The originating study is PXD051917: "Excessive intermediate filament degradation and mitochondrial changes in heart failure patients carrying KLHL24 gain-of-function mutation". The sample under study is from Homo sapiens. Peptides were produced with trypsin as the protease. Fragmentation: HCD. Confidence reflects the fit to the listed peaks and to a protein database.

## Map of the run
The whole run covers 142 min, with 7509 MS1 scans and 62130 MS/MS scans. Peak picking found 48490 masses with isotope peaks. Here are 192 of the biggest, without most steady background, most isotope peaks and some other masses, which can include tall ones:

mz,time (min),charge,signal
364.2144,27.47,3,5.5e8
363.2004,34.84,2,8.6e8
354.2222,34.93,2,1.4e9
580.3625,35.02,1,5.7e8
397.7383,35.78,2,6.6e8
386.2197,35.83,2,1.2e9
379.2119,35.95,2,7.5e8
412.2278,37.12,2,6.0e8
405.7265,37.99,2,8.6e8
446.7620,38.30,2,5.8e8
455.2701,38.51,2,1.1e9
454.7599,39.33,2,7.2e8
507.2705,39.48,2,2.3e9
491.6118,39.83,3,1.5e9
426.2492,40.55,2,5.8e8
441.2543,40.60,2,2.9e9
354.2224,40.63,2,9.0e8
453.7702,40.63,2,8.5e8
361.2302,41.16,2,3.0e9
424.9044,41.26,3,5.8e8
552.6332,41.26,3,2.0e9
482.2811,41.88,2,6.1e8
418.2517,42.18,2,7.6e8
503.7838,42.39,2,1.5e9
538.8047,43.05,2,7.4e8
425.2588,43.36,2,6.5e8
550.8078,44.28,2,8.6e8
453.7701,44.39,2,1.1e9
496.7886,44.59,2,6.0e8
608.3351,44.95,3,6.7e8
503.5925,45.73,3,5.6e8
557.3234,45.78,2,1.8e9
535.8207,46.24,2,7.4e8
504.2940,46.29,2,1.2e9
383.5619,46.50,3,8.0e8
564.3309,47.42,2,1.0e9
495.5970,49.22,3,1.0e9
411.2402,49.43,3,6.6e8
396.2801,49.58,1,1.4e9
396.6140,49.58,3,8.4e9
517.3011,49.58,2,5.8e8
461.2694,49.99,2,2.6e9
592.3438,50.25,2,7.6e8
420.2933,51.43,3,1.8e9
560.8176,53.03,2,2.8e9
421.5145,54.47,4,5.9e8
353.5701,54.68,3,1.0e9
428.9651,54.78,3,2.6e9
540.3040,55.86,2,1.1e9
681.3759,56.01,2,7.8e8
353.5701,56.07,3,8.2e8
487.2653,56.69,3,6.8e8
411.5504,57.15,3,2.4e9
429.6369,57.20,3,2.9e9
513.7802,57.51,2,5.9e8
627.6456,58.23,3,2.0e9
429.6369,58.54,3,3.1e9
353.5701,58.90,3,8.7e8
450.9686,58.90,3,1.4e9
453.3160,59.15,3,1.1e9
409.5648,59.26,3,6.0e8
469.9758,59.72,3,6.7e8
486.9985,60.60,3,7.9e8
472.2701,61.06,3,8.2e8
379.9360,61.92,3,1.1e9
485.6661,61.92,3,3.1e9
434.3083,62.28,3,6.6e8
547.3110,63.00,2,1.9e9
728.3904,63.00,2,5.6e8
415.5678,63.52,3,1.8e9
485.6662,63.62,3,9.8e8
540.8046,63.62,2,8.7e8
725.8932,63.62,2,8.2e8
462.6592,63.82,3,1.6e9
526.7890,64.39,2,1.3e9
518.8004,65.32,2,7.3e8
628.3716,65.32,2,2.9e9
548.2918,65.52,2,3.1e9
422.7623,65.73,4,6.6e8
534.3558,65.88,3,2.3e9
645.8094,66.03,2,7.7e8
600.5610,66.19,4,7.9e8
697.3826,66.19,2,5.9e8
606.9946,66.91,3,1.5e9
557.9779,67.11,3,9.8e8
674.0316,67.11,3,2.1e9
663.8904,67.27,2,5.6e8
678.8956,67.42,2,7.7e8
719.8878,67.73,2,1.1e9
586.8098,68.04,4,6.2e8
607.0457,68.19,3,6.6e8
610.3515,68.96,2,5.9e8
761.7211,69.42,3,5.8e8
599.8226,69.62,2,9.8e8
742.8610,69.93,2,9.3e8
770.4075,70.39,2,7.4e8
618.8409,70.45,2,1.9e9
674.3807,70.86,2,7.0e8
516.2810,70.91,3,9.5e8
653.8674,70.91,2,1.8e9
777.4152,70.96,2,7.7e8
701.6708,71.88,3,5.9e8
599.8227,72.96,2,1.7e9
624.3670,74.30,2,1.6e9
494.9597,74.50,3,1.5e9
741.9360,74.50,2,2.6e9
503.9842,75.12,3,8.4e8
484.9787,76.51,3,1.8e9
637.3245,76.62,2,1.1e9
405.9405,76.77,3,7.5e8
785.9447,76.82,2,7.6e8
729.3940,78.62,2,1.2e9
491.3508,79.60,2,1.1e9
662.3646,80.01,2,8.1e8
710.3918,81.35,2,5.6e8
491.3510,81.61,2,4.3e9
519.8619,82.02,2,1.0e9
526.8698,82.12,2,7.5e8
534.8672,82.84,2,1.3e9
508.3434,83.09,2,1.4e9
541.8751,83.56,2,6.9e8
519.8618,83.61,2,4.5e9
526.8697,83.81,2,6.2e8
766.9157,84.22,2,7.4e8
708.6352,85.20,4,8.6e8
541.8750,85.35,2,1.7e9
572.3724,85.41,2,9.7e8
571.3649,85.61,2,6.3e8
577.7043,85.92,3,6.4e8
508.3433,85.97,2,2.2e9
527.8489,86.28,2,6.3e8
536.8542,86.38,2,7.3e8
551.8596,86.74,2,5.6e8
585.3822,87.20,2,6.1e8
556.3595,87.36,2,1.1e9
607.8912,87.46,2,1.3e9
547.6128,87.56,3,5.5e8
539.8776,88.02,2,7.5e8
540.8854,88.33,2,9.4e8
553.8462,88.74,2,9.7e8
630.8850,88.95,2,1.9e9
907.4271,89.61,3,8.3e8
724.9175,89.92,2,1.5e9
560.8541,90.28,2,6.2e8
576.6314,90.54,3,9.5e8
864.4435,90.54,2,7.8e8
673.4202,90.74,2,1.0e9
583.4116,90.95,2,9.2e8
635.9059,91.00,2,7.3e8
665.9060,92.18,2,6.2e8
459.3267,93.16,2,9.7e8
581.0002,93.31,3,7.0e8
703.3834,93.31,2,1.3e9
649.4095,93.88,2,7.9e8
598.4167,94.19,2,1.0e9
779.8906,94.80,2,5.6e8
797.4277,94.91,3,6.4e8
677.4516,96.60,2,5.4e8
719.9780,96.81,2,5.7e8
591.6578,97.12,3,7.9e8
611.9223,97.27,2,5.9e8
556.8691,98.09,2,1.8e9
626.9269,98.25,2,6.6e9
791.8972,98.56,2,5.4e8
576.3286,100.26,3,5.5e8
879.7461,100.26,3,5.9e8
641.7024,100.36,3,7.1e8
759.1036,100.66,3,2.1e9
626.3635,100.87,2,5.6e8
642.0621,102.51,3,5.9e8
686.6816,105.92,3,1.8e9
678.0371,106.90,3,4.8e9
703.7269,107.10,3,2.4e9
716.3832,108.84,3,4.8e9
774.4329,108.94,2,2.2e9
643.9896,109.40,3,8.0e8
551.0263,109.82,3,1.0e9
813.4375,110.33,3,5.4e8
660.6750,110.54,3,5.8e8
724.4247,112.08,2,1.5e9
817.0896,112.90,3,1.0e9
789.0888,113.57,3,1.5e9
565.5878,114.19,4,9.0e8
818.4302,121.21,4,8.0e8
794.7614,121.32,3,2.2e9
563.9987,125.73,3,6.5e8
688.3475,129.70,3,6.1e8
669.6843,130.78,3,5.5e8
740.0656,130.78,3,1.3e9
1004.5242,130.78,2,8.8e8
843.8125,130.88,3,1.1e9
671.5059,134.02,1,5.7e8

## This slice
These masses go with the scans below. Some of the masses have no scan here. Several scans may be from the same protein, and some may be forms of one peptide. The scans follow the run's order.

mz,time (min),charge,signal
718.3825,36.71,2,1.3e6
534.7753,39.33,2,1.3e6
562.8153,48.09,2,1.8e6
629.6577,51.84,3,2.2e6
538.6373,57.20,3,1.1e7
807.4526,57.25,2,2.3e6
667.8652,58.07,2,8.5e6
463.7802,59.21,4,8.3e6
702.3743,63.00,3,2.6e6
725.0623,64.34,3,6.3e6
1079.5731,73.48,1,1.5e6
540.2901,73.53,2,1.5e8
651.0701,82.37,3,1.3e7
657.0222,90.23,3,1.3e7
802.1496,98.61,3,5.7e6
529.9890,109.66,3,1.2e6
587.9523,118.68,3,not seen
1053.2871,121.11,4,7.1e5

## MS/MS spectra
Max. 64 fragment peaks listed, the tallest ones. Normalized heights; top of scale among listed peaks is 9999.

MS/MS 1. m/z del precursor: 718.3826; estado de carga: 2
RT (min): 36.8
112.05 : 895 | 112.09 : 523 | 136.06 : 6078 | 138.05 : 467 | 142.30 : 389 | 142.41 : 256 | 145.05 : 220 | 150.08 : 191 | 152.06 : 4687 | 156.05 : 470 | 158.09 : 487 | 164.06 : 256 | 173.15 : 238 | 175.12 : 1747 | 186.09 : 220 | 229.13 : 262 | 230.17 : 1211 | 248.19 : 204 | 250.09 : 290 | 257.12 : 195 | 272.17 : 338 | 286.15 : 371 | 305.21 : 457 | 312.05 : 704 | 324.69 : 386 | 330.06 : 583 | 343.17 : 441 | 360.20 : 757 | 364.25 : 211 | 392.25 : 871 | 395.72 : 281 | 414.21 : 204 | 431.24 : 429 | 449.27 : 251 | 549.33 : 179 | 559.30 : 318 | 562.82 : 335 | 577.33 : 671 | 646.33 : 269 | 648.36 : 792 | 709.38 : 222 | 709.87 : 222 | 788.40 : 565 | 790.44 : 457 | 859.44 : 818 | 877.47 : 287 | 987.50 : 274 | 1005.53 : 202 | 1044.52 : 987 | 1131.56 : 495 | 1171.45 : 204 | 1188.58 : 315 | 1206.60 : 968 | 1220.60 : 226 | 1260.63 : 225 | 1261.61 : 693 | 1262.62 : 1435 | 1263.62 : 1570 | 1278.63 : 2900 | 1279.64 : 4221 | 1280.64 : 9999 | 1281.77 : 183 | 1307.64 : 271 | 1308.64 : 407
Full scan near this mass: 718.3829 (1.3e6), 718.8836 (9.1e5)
Interpretation: (+304.21)-SGQAAASQAGGAR
Confidence: secure
Next best: n/a
From: Chondroitin sulfate synthase 1 (CHSY1, Q86X52)
Assignments: 112.09 Imm-R-NH3, 158.09 y1-NH3, 175.12 y1, 186.09 int AGG, 229.13 y2-NH3, 257.12 int GQA, 286.15 y3-NH3, 305.21 intact tag, 343.17 y4-NH3, 360.20 y4, 364.25 a1, 392.25 b1, 414.21 y5-NH3, 431.24 y5, 449.27 b2, 549.33 a3, 559.30 y6, 577.33 b3, 646.33 y7, 648.36 b4, 709.38 precursor-H2O^2+, 709.87 precursor-NH3^2+, 788.40 y9, 790.44 b6, 859.44 y10, 877.47 b7, 987.50 y11, 1005.53 b8, 1044.52 y12

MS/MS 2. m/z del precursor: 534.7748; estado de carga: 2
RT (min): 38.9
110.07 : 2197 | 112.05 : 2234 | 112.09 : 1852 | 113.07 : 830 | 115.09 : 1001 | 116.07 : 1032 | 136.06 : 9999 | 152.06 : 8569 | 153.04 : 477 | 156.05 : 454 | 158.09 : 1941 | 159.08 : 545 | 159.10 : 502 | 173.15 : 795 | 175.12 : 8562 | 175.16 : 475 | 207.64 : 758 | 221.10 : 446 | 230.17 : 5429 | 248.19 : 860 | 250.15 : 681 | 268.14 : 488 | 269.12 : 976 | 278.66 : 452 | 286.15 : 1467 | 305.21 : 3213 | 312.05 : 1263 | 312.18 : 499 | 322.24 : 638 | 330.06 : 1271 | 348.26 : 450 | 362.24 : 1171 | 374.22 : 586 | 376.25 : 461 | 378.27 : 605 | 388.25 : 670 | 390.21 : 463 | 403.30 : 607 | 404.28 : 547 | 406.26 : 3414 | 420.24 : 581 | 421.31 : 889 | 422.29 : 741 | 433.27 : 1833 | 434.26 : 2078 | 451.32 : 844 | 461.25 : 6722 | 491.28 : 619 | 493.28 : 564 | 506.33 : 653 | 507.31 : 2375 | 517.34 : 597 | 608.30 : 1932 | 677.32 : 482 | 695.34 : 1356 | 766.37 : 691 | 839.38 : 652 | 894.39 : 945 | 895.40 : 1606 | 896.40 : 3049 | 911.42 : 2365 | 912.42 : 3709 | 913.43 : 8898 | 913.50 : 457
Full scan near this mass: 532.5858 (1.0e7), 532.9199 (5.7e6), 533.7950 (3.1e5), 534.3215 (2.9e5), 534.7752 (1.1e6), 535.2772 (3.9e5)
Interpretation: (+304.21)-GMDSAQR
Confidence: secure
Next best: n/a
From: Chondroitin sulfate synthase 1 (CHSY1, Q86X52)
Assignments: 112.09 Imm-R-NH3, 158.09 y1-NH3, 175.12 y1, 286.15 y2-NH3, 305.21 intact tag, 362.24 b1, 374.22 y3, 461.25 y4, 493.28 b2, 608.30 b3, 677.32 b4-H2O, 695.34 b4, 766.37 b5

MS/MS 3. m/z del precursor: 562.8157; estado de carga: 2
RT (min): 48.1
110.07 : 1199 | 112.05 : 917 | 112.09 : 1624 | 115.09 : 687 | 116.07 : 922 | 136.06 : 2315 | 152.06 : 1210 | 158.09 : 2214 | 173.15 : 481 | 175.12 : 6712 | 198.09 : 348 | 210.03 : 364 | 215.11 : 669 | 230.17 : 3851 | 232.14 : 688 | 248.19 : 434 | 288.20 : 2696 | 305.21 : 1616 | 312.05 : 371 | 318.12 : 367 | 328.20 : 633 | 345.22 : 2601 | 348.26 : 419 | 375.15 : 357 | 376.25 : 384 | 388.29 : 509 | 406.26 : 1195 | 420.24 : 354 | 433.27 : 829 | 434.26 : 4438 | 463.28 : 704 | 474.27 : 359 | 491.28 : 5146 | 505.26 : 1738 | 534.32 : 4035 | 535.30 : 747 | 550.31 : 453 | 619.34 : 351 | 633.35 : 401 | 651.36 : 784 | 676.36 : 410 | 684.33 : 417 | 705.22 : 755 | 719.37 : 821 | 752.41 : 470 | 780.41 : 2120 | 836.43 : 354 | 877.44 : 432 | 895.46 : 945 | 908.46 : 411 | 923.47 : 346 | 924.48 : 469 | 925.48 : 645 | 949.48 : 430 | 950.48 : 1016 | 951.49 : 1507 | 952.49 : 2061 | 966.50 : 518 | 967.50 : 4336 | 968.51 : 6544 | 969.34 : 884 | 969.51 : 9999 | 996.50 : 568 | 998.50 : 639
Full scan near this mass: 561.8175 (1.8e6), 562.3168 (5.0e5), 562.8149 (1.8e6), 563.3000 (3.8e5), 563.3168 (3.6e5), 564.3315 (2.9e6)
Interpretation: (+304.21)-TGSTEIGR
Confidence: secure
Next best: n/a
From: Aldehyde dehydrogenase, mitochondrial (ALDH2, P05091)
Assignments: 112.09 Imm-R-NH3, 158.09 y1-NH3, 175.12 y1, 215.11 y2-NH3, 232.14 y2, 305.21 intact tag, 328.20 y3-NH3, 345.22 y3, 375.15 int GSTE, 406.26 b1, 463.28 b2, 474.27 y4, 550.31 b3, 633.35 b4-H2O, 651.36 b4, 719.37 y7, 752.41 a5, 780.41 b5

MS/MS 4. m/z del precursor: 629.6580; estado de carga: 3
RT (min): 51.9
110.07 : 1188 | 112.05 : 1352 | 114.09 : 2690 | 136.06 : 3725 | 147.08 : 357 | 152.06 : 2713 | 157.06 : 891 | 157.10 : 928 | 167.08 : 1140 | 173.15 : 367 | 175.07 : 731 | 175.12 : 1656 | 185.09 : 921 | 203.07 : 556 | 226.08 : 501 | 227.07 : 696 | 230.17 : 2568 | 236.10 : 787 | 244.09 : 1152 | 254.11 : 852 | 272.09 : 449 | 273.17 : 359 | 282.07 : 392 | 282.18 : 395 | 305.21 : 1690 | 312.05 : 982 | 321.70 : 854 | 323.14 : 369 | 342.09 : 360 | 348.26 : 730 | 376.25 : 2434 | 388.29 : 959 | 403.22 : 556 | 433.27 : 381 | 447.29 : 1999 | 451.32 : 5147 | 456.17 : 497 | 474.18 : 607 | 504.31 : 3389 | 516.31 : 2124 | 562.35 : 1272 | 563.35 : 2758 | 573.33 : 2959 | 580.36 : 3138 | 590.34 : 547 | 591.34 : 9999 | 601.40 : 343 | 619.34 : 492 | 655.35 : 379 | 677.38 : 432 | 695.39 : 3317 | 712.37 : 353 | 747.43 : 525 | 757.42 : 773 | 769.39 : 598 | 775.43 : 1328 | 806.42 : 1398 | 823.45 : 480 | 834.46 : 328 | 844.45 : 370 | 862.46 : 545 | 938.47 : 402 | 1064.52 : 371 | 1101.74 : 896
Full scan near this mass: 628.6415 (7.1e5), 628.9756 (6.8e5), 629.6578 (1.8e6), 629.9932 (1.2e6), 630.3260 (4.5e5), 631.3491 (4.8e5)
Interpretation: (+304.21)-AAGSPSSSDQDEK(+304.21)
Confidence: secure
Next best: n/a
From: Protein PRRC2C (PRRC2C, Q9Y520)
Assignments: 147.08 int SS-CO, 157.06 int SS-H2O, 157.10 int SP-CO, 167.08 int SP-H2O, 175.07 int SS, 185.09 int SP, 203.07 int SD, 244.09 int DQ, 305.21 intact tag, 348.26 a1, 376.25 b1, 403.22 y4-H2O^2+, 447.29 b2, 451.32 y1, 474.18 int PSSSD, 504.31 b3, 562.35 y2-H2O, 563.35 a4, 573.33 b4-H2O, 580.36 y2, 591.34 b4, 677.38 y3-H2O, 695.39 y3, 747.43 a6, 757.42 b6-H2O, 775.43 b6, 806.42 y4-NH3, 823.45 y4, 834.46 a7, 844.45 b7-H2O, 862.46 b7, 938.47 y5, 1064.52 b9

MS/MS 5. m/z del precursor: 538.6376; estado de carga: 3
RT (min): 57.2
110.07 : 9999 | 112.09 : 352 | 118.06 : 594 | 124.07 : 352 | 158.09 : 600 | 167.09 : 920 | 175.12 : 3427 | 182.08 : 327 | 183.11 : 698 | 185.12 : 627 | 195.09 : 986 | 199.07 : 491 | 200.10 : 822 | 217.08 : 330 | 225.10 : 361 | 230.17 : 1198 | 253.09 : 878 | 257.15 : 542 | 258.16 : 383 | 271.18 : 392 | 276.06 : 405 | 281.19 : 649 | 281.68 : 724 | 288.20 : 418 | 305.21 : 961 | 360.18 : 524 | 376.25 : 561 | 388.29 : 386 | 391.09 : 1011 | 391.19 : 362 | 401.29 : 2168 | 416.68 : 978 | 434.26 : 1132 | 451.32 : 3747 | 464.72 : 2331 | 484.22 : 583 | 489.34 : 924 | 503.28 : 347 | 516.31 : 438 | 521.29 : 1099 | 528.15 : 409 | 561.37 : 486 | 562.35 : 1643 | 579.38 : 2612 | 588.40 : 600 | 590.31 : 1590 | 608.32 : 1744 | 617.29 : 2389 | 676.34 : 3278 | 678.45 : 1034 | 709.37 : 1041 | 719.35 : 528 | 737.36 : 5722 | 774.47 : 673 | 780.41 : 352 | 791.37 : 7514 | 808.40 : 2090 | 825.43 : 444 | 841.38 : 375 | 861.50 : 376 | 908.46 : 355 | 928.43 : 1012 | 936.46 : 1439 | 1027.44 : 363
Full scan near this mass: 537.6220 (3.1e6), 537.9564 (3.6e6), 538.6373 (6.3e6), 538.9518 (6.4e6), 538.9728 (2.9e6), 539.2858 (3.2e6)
Interpretation: (+304.21)-ESSEAQVQK(+304.21)
Confidence: secure
Next best: n/a
From: Protein PRRC2C (PRRC2C, Q9Y520)
Assignments: 281.68 y2-NH3^2+, 305.21 intact tag, 434.26 b1, 451.32 y1, 503.28 b2-H2O, 521.29 b2, 561.37 y2-H2O, 562.35 y2-NH3, 579.38 y2, 590.31 b3-H2O, 608.32 b3, 678.45 y3, 709.37 a4, 719.35 b4-H2O, 737.36 b4, 780.41 a5, 808.40 b5, 908.46 a6, 936.46 b6
Further peaks fit a co-eluting peptide: (+304.21)-ALVADSHPESER (3+, m/z 538.95): 175.12 y1, 391.19 y3, 489.34 b2, 588.40 b3, 617.29 y5, 774.47 b5, 841.38 y7, 861.50 b6, 1027.44 y9

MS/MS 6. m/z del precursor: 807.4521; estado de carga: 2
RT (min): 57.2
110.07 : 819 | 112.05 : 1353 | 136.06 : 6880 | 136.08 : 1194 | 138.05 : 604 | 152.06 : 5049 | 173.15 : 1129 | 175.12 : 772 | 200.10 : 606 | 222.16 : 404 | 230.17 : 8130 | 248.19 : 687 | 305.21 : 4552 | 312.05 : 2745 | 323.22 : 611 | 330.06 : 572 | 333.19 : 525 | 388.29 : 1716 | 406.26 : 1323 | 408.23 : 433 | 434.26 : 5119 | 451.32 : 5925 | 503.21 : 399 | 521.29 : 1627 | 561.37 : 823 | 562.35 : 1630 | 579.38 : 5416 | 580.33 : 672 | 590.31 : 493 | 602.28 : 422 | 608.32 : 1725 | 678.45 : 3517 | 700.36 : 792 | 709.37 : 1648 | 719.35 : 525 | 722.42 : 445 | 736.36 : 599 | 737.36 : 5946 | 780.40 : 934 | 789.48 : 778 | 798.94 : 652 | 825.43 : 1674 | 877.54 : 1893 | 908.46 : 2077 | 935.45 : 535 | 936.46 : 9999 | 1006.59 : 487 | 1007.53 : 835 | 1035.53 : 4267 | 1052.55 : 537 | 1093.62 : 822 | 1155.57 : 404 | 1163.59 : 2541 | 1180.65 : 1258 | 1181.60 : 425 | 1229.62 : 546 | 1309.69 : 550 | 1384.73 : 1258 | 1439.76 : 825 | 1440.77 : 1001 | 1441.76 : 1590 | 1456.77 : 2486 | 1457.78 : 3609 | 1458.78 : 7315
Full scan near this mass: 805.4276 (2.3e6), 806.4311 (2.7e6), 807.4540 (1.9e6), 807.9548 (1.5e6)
The same neutral mass as scan 5, at another charge and at about the same time. Recurring here: that scan's b1, b2, b3, b4, b6, y1, y2 and y3.
Interpretation: (+304.21)-ESSEAQVQK(+304.21)
Confidence: secure
Next best: n/a
From: Protein PRRC2C (PRRC2C, Q9Y520)
Assignments: 200.10 int AQ, 305.21 intact tag, 406.26 a1, 434.26 b1, 451.32 y1, 521.29 b2, 561.37 y2-H2O, 562.35 y2-NH3, 579.38 y2, 580.33 a3, 590.31 b3-H2O, 608.32 b3, 678.45 y3, 709.37 a4, 719.35 b4-H2O, 737.36 b4, 789.48 y4-NH3, 798.94 precursor-NH3^2+, 877.54 y5, 908.46 a6, 936.46 b6, 1006.59 y6, 1007.53 a7, 1035.53 b7, 1093.62 y7, 1163.59 b8, 1180.65 y8

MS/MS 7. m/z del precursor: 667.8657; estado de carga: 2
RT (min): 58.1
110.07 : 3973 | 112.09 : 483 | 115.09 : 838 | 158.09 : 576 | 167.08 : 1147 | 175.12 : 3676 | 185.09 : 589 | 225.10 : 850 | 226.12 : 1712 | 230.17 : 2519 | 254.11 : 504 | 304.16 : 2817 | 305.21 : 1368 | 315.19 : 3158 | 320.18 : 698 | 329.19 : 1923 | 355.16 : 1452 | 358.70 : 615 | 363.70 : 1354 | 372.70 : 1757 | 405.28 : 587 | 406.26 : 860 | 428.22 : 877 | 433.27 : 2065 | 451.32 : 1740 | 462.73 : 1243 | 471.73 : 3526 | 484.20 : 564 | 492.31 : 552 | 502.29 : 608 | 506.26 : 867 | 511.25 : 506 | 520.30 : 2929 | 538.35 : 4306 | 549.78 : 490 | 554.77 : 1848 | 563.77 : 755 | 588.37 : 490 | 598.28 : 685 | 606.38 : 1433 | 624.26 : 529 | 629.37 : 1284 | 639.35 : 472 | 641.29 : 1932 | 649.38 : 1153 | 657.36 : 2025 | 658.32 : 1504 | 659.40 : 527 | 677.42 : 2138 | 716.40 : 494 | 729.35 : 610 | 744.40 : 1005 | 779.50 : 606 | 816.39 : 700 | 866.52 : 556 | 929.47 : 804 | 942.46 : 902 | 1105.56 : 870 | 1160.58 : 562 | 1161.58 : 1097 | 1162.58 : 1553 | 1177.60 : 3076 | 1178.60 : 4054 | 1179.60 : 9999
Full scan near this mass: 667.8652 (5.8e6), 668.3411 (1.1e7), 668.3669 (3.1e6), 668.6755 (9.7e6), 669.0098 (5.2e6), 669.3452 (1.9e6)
Interpretation: (+304.21)-TLSAPQEER
Confidence: secure
Next best: n/a
From: Protein PRRC2C (PRRC2C, Q9Y520)
Assignments: 112.09 Imm-R-NH3, 158.09 y1-NH3, 175.12 y1, 304.16 y2, 305.21 intact tag, 406.26 b1, 588.37 b3-H2O, 606.38 b3, 641.29 y5-NH3, 658.32 y5, 659.40 b4-H2O, 677.42 b4, 729.35 y6, 816.39 y7, 929.47 y8

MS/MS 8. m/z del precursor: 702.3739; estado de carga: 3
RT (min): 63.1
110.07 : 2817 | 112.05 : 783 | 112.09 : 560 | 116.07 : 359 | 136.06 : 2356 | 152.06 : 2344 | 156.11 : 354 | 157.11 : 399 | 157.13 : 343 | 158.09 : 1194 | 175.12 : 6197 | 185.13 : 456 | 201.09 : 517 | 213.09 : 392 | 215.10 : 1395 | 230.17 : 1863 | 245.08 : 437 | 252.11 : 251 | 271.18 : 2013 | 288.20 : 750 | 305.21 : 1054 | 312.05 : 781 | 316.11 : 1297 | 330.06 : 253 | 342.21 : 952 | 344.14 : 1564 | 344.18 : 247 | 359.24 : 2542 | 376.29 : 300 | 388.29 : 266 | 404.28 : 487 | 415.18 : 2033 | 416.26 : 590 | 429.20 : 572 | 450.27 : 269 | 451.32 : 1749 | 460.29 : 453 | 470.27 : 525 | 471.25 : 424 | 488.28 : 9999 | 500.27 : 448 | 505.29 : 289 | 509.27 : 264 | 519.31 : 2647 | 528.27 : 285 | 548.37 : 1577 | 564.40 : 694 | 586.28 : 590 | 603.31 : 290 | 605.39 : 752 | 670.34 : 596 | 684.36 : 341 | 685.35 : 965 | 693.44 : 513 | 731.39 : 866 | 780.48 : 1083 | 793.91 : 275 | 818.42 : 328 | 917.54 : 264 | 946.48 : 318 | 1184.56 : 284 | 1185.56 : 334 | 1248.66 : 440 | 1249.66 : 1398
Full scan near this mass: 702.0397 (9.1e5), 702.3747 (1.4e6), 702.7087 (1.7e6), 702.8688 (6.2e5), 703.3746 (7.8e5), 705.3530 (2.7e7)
Interpretation: (+304.21)-VDPDSQQNHSEIK(+304.21)
Confidence: secure
Next best: n/a
From: Nucleolar and spindle-associated protein 1 (NUSAP1, Q9BXS6)
Assignments: 110.07 Imm-H, 305.21 intact tag, 376.29 a1, 404.28 b1, 450.27 y5-H2O^2+, 451.32 y1, 519.31 b2, 564.40 y2, 693.44 y3, 731.39 b4, 780.48 y4, 793.91 y11^2+, 818.42 b5, 917.54 y5, 946.48 b6

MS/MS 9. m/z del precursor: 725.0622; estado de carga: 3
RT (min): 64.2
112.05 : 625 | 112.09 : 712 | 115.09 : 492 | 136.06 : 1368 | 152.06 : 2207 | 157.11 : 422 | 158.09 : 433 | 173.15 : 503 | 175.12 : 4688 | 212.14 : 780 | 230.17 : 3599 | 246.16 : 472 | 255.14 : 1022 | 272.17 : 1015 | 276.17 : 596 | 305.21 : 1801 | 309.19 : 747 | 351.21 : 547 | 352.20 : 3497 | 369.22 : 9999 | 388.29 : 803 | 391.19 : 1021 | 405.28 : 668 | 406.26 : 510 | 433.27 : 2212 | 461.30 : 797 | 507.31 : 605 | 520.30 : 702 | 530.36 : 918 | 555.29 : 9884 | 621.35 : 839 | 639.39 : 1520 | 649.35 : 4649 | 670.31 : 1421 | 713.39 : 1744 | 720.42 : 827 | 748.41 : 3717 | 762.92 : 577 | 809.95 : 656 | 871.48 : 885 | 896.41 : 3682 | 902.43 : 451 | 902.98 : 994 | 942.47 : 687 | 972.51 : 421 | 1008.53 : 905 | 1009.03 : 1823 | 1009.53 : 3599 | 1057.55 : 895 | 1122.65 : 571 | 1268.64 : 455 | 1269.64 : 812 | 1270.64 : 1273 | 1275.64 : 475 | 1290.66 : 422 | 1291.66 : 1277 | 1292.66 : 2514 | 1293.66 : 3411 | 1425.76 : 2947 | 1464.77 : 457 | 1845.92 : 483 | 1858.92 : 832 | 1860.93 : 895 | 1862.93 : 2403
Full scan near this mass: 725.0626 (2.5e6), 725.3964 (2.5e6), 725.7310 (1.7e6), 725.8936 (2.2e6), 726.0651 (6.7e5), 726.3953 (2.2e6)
Interpretation: (+304.21)-QSEVPK(+304.21)PEDGEPPR
Confidence: secure
Next best: n/a
From: Protein PRRC2C (PRRC2C, Q9Y520)
Assignments: 112.09 Imm-R-NH3, 157.11 y1-H2O, 158.09 y1-NH3, 175.12 y1, 255.14 y2-NH3, 272.17 y2, 305.21 intact tag, 351.21 y3-H2O, 352.20 y3-NH3, 369.22 y3, 405.28 a1, 433.27 b1, 520.30 b2, 530.36 int PK(+304.21), 555.29 y5, 621.35 a3, 639.39 b6^2+, 649.35 b3, 670.31 y6, 713.39 y10^2+, 720.42 a4, 748.41 b4, 762.92 y11^2+, 809.95 b9^2+, 871.48 int PK(+304.21)PED, 896.41 y8, 902.98 b11^2+, 1425.76 y10

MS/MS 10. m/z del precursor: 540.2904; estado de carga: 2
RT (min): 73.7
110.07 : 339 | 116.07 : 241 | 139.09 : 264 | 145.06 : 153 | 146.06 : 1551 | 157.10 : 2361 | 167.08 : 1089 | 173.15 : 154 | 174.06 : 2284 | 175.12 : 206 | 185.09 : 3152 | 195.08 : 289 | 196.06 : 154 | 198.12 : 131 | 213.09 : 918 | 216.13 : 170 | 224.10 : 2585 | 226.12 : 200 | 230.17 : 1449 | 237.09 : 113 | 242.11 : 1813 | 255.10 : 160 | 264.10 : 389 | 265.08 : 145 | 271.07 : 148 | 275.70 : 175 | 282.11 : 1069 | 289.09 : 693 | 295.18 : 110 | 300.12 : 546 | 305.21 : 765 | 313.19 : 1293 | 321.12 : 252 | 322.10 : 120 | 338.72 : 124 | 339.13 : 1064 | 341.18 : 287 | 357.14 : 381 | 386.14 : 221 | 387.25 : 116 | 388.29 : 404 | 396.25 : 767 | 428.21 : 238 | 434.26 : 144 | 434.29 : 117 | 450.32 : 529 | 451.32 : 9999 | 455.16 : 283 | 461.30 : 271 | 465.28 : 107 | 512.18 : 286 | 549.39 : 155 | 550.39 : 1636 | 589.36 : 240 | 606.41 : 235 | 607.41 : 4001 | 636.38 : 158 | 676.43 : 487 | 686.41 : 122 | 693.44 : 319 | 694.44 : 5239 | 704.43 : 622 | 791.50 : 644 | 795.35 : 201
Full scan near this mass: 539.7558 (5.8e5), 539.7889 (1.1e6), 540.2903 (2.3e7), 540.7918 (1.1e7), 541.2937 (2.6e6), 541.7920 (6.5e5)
Interpretation: (+42.01)-MDPSGVK(+304.21)
Confidence: secure
Next best: n/a
From: Spectrin alpha chain, non-erythrocytic 1 (SPTAN1, Q13813)
Assignments: 145.06 int SG, 146.06 a1, 157.10 int GV, 167.08 int PS-H2O, 174.06 b1, 185.09 int PS, 213.09 int DP, 224.10 int PSG-H2O, 242.11 int PSG, 271.07 b2-H2O, 282.11 int DPS-H2O, 289.09 b2, 300.12 int DPS, 305.21 intact tag, 338.72 y4-H2O^2+, 341.18 int PSGV, 357.14 int DPSG, 386.14 b3, 387.25 y5-H2O^2+, 396.25 y5^2+, 434.29 y1-NH3, 451.32 y1, 455.16 b4-H2O, 512.18 b5-H2O, 550.39 y2, 607.41 y3, 676.43 y4-H2O, 694.44 y4, 791.50 y5

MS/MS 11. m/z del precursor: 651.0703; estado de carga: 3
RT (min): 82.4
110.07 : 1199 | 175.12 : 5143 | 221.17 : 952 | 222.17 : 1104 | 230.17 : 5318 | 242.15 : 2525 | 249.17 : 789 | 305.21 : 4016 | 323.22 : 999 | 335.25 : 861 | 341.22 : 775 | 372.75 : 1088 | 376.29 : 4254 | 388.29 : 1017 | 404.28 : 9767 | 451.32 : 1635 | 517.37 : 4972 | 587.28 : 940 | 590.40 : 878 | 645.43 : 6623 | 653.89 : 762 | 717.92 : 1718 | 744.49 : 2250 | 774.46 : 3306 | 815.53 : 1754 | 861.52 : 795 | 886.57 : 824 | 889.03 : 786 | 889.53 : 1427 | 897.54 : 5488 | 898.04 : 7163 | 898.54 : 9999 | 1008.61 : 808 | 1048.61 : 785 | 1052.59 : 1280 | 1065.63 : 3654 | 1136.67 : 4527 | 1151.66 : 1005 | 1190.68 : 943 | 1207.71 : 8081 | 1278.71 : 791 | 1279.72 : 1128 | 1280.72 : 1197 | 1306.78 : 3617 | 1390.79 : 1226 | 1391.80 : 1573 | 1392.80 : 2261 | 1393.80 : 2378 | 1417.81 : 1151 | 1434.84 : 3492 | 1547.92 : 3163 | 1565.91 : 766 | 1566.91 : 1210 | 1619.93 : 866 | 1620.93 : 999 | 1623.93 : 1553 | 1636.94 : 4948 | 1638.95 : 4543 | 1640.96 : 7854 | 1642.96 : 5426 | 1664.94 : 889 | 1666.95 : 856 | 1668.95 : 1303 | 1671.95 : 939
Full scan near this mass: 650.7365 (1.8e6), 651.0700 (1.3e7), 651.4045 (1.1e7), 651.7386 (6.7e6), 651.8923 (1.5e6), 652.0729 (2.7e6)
Interpretation: (+304.21)-VIQVAAGSSNLK(+304.21)R
Confidence: secure
Next best: n/a
From: Aldehyde dehydrogenase, mitochondrial (ALDH2, P05091)
Assignments: 175.12 y1, 242.15 int IQ, 305.21 intact tag, 341.22 int IQV, 376.29 a1, 404.28 b1, 517.37 b2, 590.40 y2-NH3, 645.43 b3, 653.89 y10^2+, 717.92 y11^2+, 744.49 b4, 774.46 y12^2+, 815.53 b5, 886.57 b6, 1008.61 y6, 1048.61 y7-NH3, 1065.63 y7, 1136.67 y8, 1190.68 y9-NH3, 1207.71 y9, 1306.78 y10, 1417.81 y11-NH3, 1434.84 y11, 1547.92 y12

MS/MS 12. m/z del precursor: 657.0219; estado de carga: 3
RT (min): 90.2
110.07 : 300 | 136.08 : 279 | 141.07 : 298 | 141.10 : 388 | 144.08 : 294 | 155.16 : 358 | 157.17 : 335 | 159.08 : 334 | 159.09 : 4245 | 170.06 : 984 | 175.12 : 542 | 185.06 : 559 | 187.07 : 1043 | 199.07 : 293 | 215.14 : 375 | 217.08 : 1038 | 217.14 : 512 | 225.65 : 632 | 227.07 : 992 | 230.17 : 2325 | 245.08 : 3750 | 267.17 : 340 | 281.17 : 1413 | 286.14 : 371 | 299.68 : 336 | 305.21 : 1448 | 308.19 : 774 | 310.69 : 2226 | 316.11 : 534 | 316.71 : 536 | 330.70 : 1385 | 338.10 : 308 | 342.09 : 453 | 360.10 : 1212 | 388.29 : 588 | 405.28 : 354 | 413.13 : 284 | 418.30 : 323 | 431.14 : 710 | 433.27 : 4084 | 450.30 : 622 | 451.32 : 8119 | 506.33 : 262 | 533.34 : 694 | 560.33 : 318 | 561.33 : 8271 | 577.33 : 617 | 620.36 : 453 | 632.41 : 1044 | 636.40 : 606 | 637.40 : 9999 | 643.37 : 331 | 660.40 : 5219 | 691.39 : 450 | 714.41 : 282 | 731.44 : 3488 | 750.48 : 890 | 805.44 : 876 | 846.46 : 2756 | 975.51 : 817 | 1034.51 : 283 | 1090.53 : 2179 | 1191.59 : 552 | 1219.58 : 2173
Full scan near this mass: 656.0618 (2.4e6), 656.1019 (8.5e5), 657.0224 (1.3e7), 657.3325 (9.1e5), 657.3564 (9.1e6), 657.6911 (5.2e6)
Interpretation: (+304.21)-QQVADEDEIWK(+304.21)
Confidence: secure
Next best: n/a
From: Protein PRRC2C (PRRC2C, Q9Y520)
Assignments: 159.08 int AD-CO, 159.09 Imm-W, 187.07 int AD, 217.08 int DE-CO, 227.07 int DE-H2O, 245.08 int DE, 286.14 int VAD, 305.21 intact tag, 310.69 y2-NH3^2+, 316.11 int ADE, 342.09 int DED-H2O, 360.10 int DED, 405.28 a1, 431.14 int ADED, 433.27 b1, 451.32 y1, 533.34 a2, 561.33 b2, 632.41 a3, 637.40 y2, 643.37 b3-NH3, 660.40 b3, 714.41 b4-NH3, 731.44 b4, 750.48 y3, 846.46 b5, 975.51 b6, 1090.53 b7, 1191.59 a8, 1219.58 b8

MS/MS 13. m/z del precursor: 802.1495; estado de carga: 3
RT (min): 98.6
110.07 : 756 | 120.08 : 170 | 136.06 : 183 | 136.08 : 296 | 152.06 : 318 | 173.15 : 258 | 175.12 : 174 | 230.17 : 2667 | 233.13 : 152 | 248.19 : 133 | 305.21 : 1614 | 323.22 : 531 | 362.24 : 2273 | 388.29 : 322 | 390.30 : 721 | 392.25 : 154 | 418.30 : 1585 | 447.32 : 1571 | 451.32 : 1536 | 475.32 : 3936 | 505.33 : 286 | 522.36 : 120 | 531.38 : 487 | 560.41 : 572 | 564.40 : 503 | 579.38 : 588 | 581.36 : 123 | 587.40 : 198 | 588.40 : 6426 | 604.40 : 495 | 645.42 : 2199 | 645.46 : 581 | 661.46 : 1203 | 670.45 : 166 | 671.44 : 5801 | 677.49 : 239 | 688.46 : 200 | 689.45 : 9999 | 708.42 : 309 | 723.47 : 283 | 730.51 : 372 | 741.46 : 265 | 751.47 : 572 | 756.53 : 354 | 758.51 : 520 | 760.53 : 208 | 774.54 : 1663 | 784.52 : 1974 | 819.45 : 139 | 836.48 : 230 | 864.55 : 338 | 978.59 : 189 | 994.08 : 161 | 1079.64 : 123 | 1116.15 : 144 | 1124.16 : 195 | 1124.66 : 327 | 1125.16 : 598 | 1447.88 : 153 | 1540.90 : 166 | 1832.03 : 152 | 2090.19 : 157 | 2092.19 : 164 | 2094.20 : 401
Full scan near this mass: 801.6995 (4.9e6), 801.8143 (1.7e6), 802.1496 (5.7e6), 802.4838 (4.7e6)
Interpretation: (+304.21)-ILGYINTGK(+304.21)QEGAK(+304.21)
Confidence: secure
Next best: n/a
From: Aldehyde dehydrogenase, mitochondrial (ALDH2, P05091)
Assignments: 136.08 Imm-Y, 305.21 intact tag, 390.30 a1, 418.30 b1, 451.32 y1, 505.33 y2-NH3, 522.36 y2, 531.38 b2, 560.41 a3, 579.38 y3, 588.40 b3, 708.42 y4, 723.47 a4, 751.47 b4, 819.45 y5-NH3, 836.48 y5, 864.55 b5, 978.59 b6, 994.08 y13^2+, 1079.64 b7, 1540.90 y9

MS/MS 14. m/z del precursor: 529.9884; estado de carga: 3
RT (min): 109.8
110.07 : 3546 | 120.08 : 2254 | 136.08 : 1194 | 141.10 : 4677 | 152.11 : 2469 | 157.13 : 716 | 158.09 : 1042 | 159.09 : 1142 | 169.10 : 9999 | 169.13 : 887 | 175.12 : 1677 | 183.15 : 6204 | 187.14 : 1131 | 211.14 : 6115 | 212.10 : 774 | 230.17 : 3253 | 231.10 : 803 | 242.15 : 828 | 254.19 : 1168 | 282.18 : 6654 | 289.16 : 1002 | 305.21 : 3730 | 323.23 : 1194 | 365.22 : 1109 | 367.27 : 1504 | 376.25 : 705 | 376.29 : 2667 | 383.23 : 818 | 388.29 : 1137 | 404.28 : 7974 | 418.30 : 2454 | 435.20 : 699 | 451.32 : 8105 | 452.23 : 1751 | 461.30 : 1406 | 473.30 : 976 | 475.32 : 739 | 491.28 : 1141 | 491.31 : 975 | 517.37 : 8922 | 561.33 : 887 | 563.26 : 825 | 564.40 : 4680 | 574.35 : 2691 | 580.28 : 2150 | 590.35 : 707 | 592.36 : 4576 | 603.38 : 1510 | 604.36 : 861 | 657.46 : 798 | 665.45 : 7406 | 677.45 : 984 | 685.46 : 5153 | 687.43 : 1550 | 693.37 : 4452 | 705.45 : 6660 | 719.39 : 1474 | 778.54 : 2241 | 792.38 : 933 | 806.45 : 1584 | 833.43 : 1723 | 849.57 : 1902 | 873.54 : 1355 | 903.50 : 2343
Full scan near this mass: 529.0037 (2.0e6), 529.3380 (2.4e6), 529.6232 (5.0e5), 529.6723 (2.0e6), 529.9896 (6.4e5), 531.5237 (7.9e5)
Interpretation: (+304.21)-VLPAPILQYGGR
Confidence: secure
Next best: n/a
From: Protein argonaute-1 (AGO1, Q9UL18)
Assignments: 136.08 Imm-Y, 158.09 y1-NH3, 175.12 y1, 282.18 int LPA, 289.16 y3, 305.21 intact tag, 376.29 a1, 404.28 b1, 435.20 y4-NH3, 452.23 y4, 517.37 b2, 563.26 y5-NH3, 580.28 y5, 657.46 a4, 685.46 b4, 693.37 y6, 806.45 y7, 903.50 y8

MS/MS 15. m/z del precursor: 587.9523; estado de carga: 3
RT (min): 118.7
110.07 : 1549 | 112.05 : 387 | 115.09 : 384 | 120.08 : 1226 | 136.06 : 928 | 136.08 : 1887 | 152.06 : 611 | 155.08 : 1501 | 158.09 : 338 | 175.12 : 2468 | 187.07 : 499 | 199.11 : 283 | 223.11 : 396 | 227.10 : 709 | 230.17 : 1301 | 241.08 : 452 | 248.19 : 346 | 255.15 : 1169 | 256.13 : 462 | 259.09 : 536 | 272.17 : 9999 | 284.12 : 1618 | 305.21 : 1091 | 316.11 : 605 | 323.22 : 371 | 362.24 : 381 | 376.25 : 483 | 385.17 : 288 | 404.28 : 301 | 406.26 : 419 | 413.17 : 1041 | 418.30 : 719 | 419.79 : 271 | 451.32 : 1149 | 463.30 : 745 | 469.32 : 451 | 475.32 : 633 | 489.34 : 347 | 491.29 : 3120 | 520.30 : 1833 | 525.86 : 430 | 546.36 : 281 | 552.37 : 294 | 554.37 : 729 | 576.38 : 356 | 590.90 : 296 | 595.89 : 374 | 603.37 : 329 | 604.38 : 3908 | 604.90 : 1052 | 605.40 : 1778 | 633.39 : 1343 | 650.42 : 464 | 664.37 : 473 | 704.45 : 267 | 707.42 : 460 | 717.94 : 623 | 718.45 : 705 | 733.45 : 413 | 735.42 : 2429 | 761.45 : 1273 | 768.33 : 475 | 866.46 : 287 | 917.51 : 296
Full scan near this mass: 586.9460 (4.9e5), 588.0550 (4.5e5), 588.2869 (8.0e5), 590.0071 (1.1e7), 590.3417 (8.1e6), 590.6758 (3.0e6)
Interpretation: (+304.21)-WLMMQSYMDPR
Confidence: secure
Next best: n/a
From: Protein PRRC2C (PRRC2C, Q9Y520)
Assignments: 136.08 Imm-Y, 158.09 y1-NH3, 175.12 y1, 255.15 y2-NH3, 272.17 y2, 305.21 intact tag, 463.30 a1, 491.29 b1, 576.38 a2, 604.38 b2, 707.42 a3, 735.42 b3, 768.33 y6, 866.46 b4

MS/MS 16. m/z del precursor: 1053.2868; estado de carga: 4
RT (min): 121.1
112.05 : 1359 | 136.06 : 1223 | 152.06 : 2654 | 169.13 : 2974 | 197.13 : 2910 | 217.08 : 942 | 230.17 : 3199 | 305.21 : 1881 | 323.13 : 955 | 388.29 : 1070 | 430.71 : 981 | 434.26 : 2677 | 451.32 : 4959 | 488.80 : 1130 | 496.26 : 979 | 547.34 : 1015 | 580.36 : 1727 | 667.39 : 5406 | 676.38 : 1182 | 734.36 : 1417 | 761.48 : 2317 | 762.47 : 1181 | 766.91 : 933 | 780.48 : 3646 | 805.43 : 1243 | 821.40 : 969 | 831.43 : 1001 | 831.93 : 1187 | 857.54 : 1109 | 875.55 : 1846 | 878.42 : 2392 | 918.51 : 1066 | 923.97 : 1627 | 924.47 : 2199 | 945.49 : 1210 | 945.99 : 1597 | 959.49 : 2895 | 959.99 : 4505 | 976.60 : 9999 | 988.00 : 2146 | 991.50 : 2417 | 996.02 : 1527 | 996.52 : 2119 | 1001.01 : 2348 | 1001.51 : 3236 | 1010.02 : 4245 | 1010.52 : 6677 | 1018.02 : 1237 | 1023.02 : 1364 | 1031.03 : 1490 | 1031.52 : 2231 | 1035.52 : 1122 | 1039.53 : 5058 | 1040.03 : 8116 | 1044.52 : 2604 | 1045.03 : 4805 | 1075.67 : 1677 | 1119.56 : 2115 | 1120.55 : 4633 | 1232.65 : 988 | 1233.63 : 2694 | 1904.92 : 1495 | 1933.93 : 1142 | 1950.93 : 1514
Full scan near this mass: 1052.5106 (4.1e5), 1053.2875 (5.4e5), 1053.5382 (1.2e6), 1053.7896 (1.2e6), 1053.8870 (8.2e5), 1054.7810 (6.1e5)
Interpretation: (+304.21)-N(+0.98)GQESGLEIGTDTIQFGAPASNGNENEVVPVLSEK(+304.21)
Confidence: probable
Next best: n/a
From: Protein PRRC2C (PRRC2C, Q9Y520)
Assignments: 305.21 intact tag, 451.32 y1, 488.80 y6^2+, 580.36 y2, 667.39 y3, 734.36 b4, 762.47 y4-H2O, 780.48 y4, 821.40 b5, 878.42 b6, 976.60 y6, 991.50 b7, 1075.67 y7, 1120.55 b8, 1233.63 b9

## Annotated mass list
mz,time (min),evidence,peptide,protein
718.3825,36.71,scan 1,(+304.21)-SGQAAASQAGGAR,CHSY1
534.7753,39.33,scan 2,(+304.21)-GMDSAQR,CHSY1
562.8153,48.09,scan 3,(+304.21)-TGSTEIGR,ALDH2
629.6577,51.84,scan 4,(+304.21)-AAGSPSSSDQDEK(+304.21),PRRC2C
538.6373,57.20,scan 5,(+304.21)-ESSEAQVQK(+304.21),PRRC2C
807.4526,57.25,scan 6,(+304.21)-ESSEAQVQK(+304.21),PRRC2C
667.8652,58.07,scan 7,(+304.21)-TLSAPQEER,PRRC2C
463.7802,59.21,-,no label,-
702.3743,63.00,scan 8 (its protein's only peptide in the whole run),(+304.21)-VDPDSQQNHSEIK(+304.21),NUSAP1 (rests on one peptide)
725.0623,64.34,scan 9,(+304.21)-QSEVPK(+304.21)PEDGEPPR,PRRC2C
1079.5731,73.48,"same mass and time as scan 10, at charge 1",(+42.01)-MDPSGVK(+304.21),SPTAN1
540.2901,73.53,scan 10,(+42.01)-MDPSGVK(+304.21),SPTAN1
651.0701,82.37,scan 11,(+304.21)-VIQVAAGSSNLK(+304.21)R,ALDH2
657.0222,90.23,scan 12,(+304.21)-QQVADEDEIWK(+304.21),PRRC2C
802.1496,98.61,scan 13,(+304.21)-ILGYINTGK(+304.21)QEGAK(+304.21),ALDH2
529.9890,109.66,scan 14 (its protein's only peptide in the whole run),(+304.21)-VLPAPILQYGGR,AGO1 (rests on one peptide)
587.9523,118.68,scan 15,(+304.21)-WLMMQSYMDPR,PRRC2C
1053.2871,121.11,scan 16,(+304.21)-N(+0.98)GQESGLEIGTDTIQFGAPASNGNENEVVPVLSEK(+304.21),PRRC2C

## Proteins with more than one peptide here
- Scans 1 and 2: 2 peptides of Chondroitin sulfate synthase 1 (CHSY1, Q86X52). These scans cover residues 50-62 and 396-402 of its 802 residues.
- Scans 3, 11 and 13: 3 peptides of Aldehyde dehydrogenase, mitochondrial (ALDH2, P05091). These scans cover residues 261-281 and 370-383 of its 517 residues.
- Scans 4, 5, 6, 7, 9, 12, 15 and 16: 7 peptides of Protein PRRC2C (PRRC2C, Q9Y520). These scans cover residues 184-196, 436-446, 737-747, 865-873, 903-911, 1379-1392 and 2041-2075 of its 2896 residues.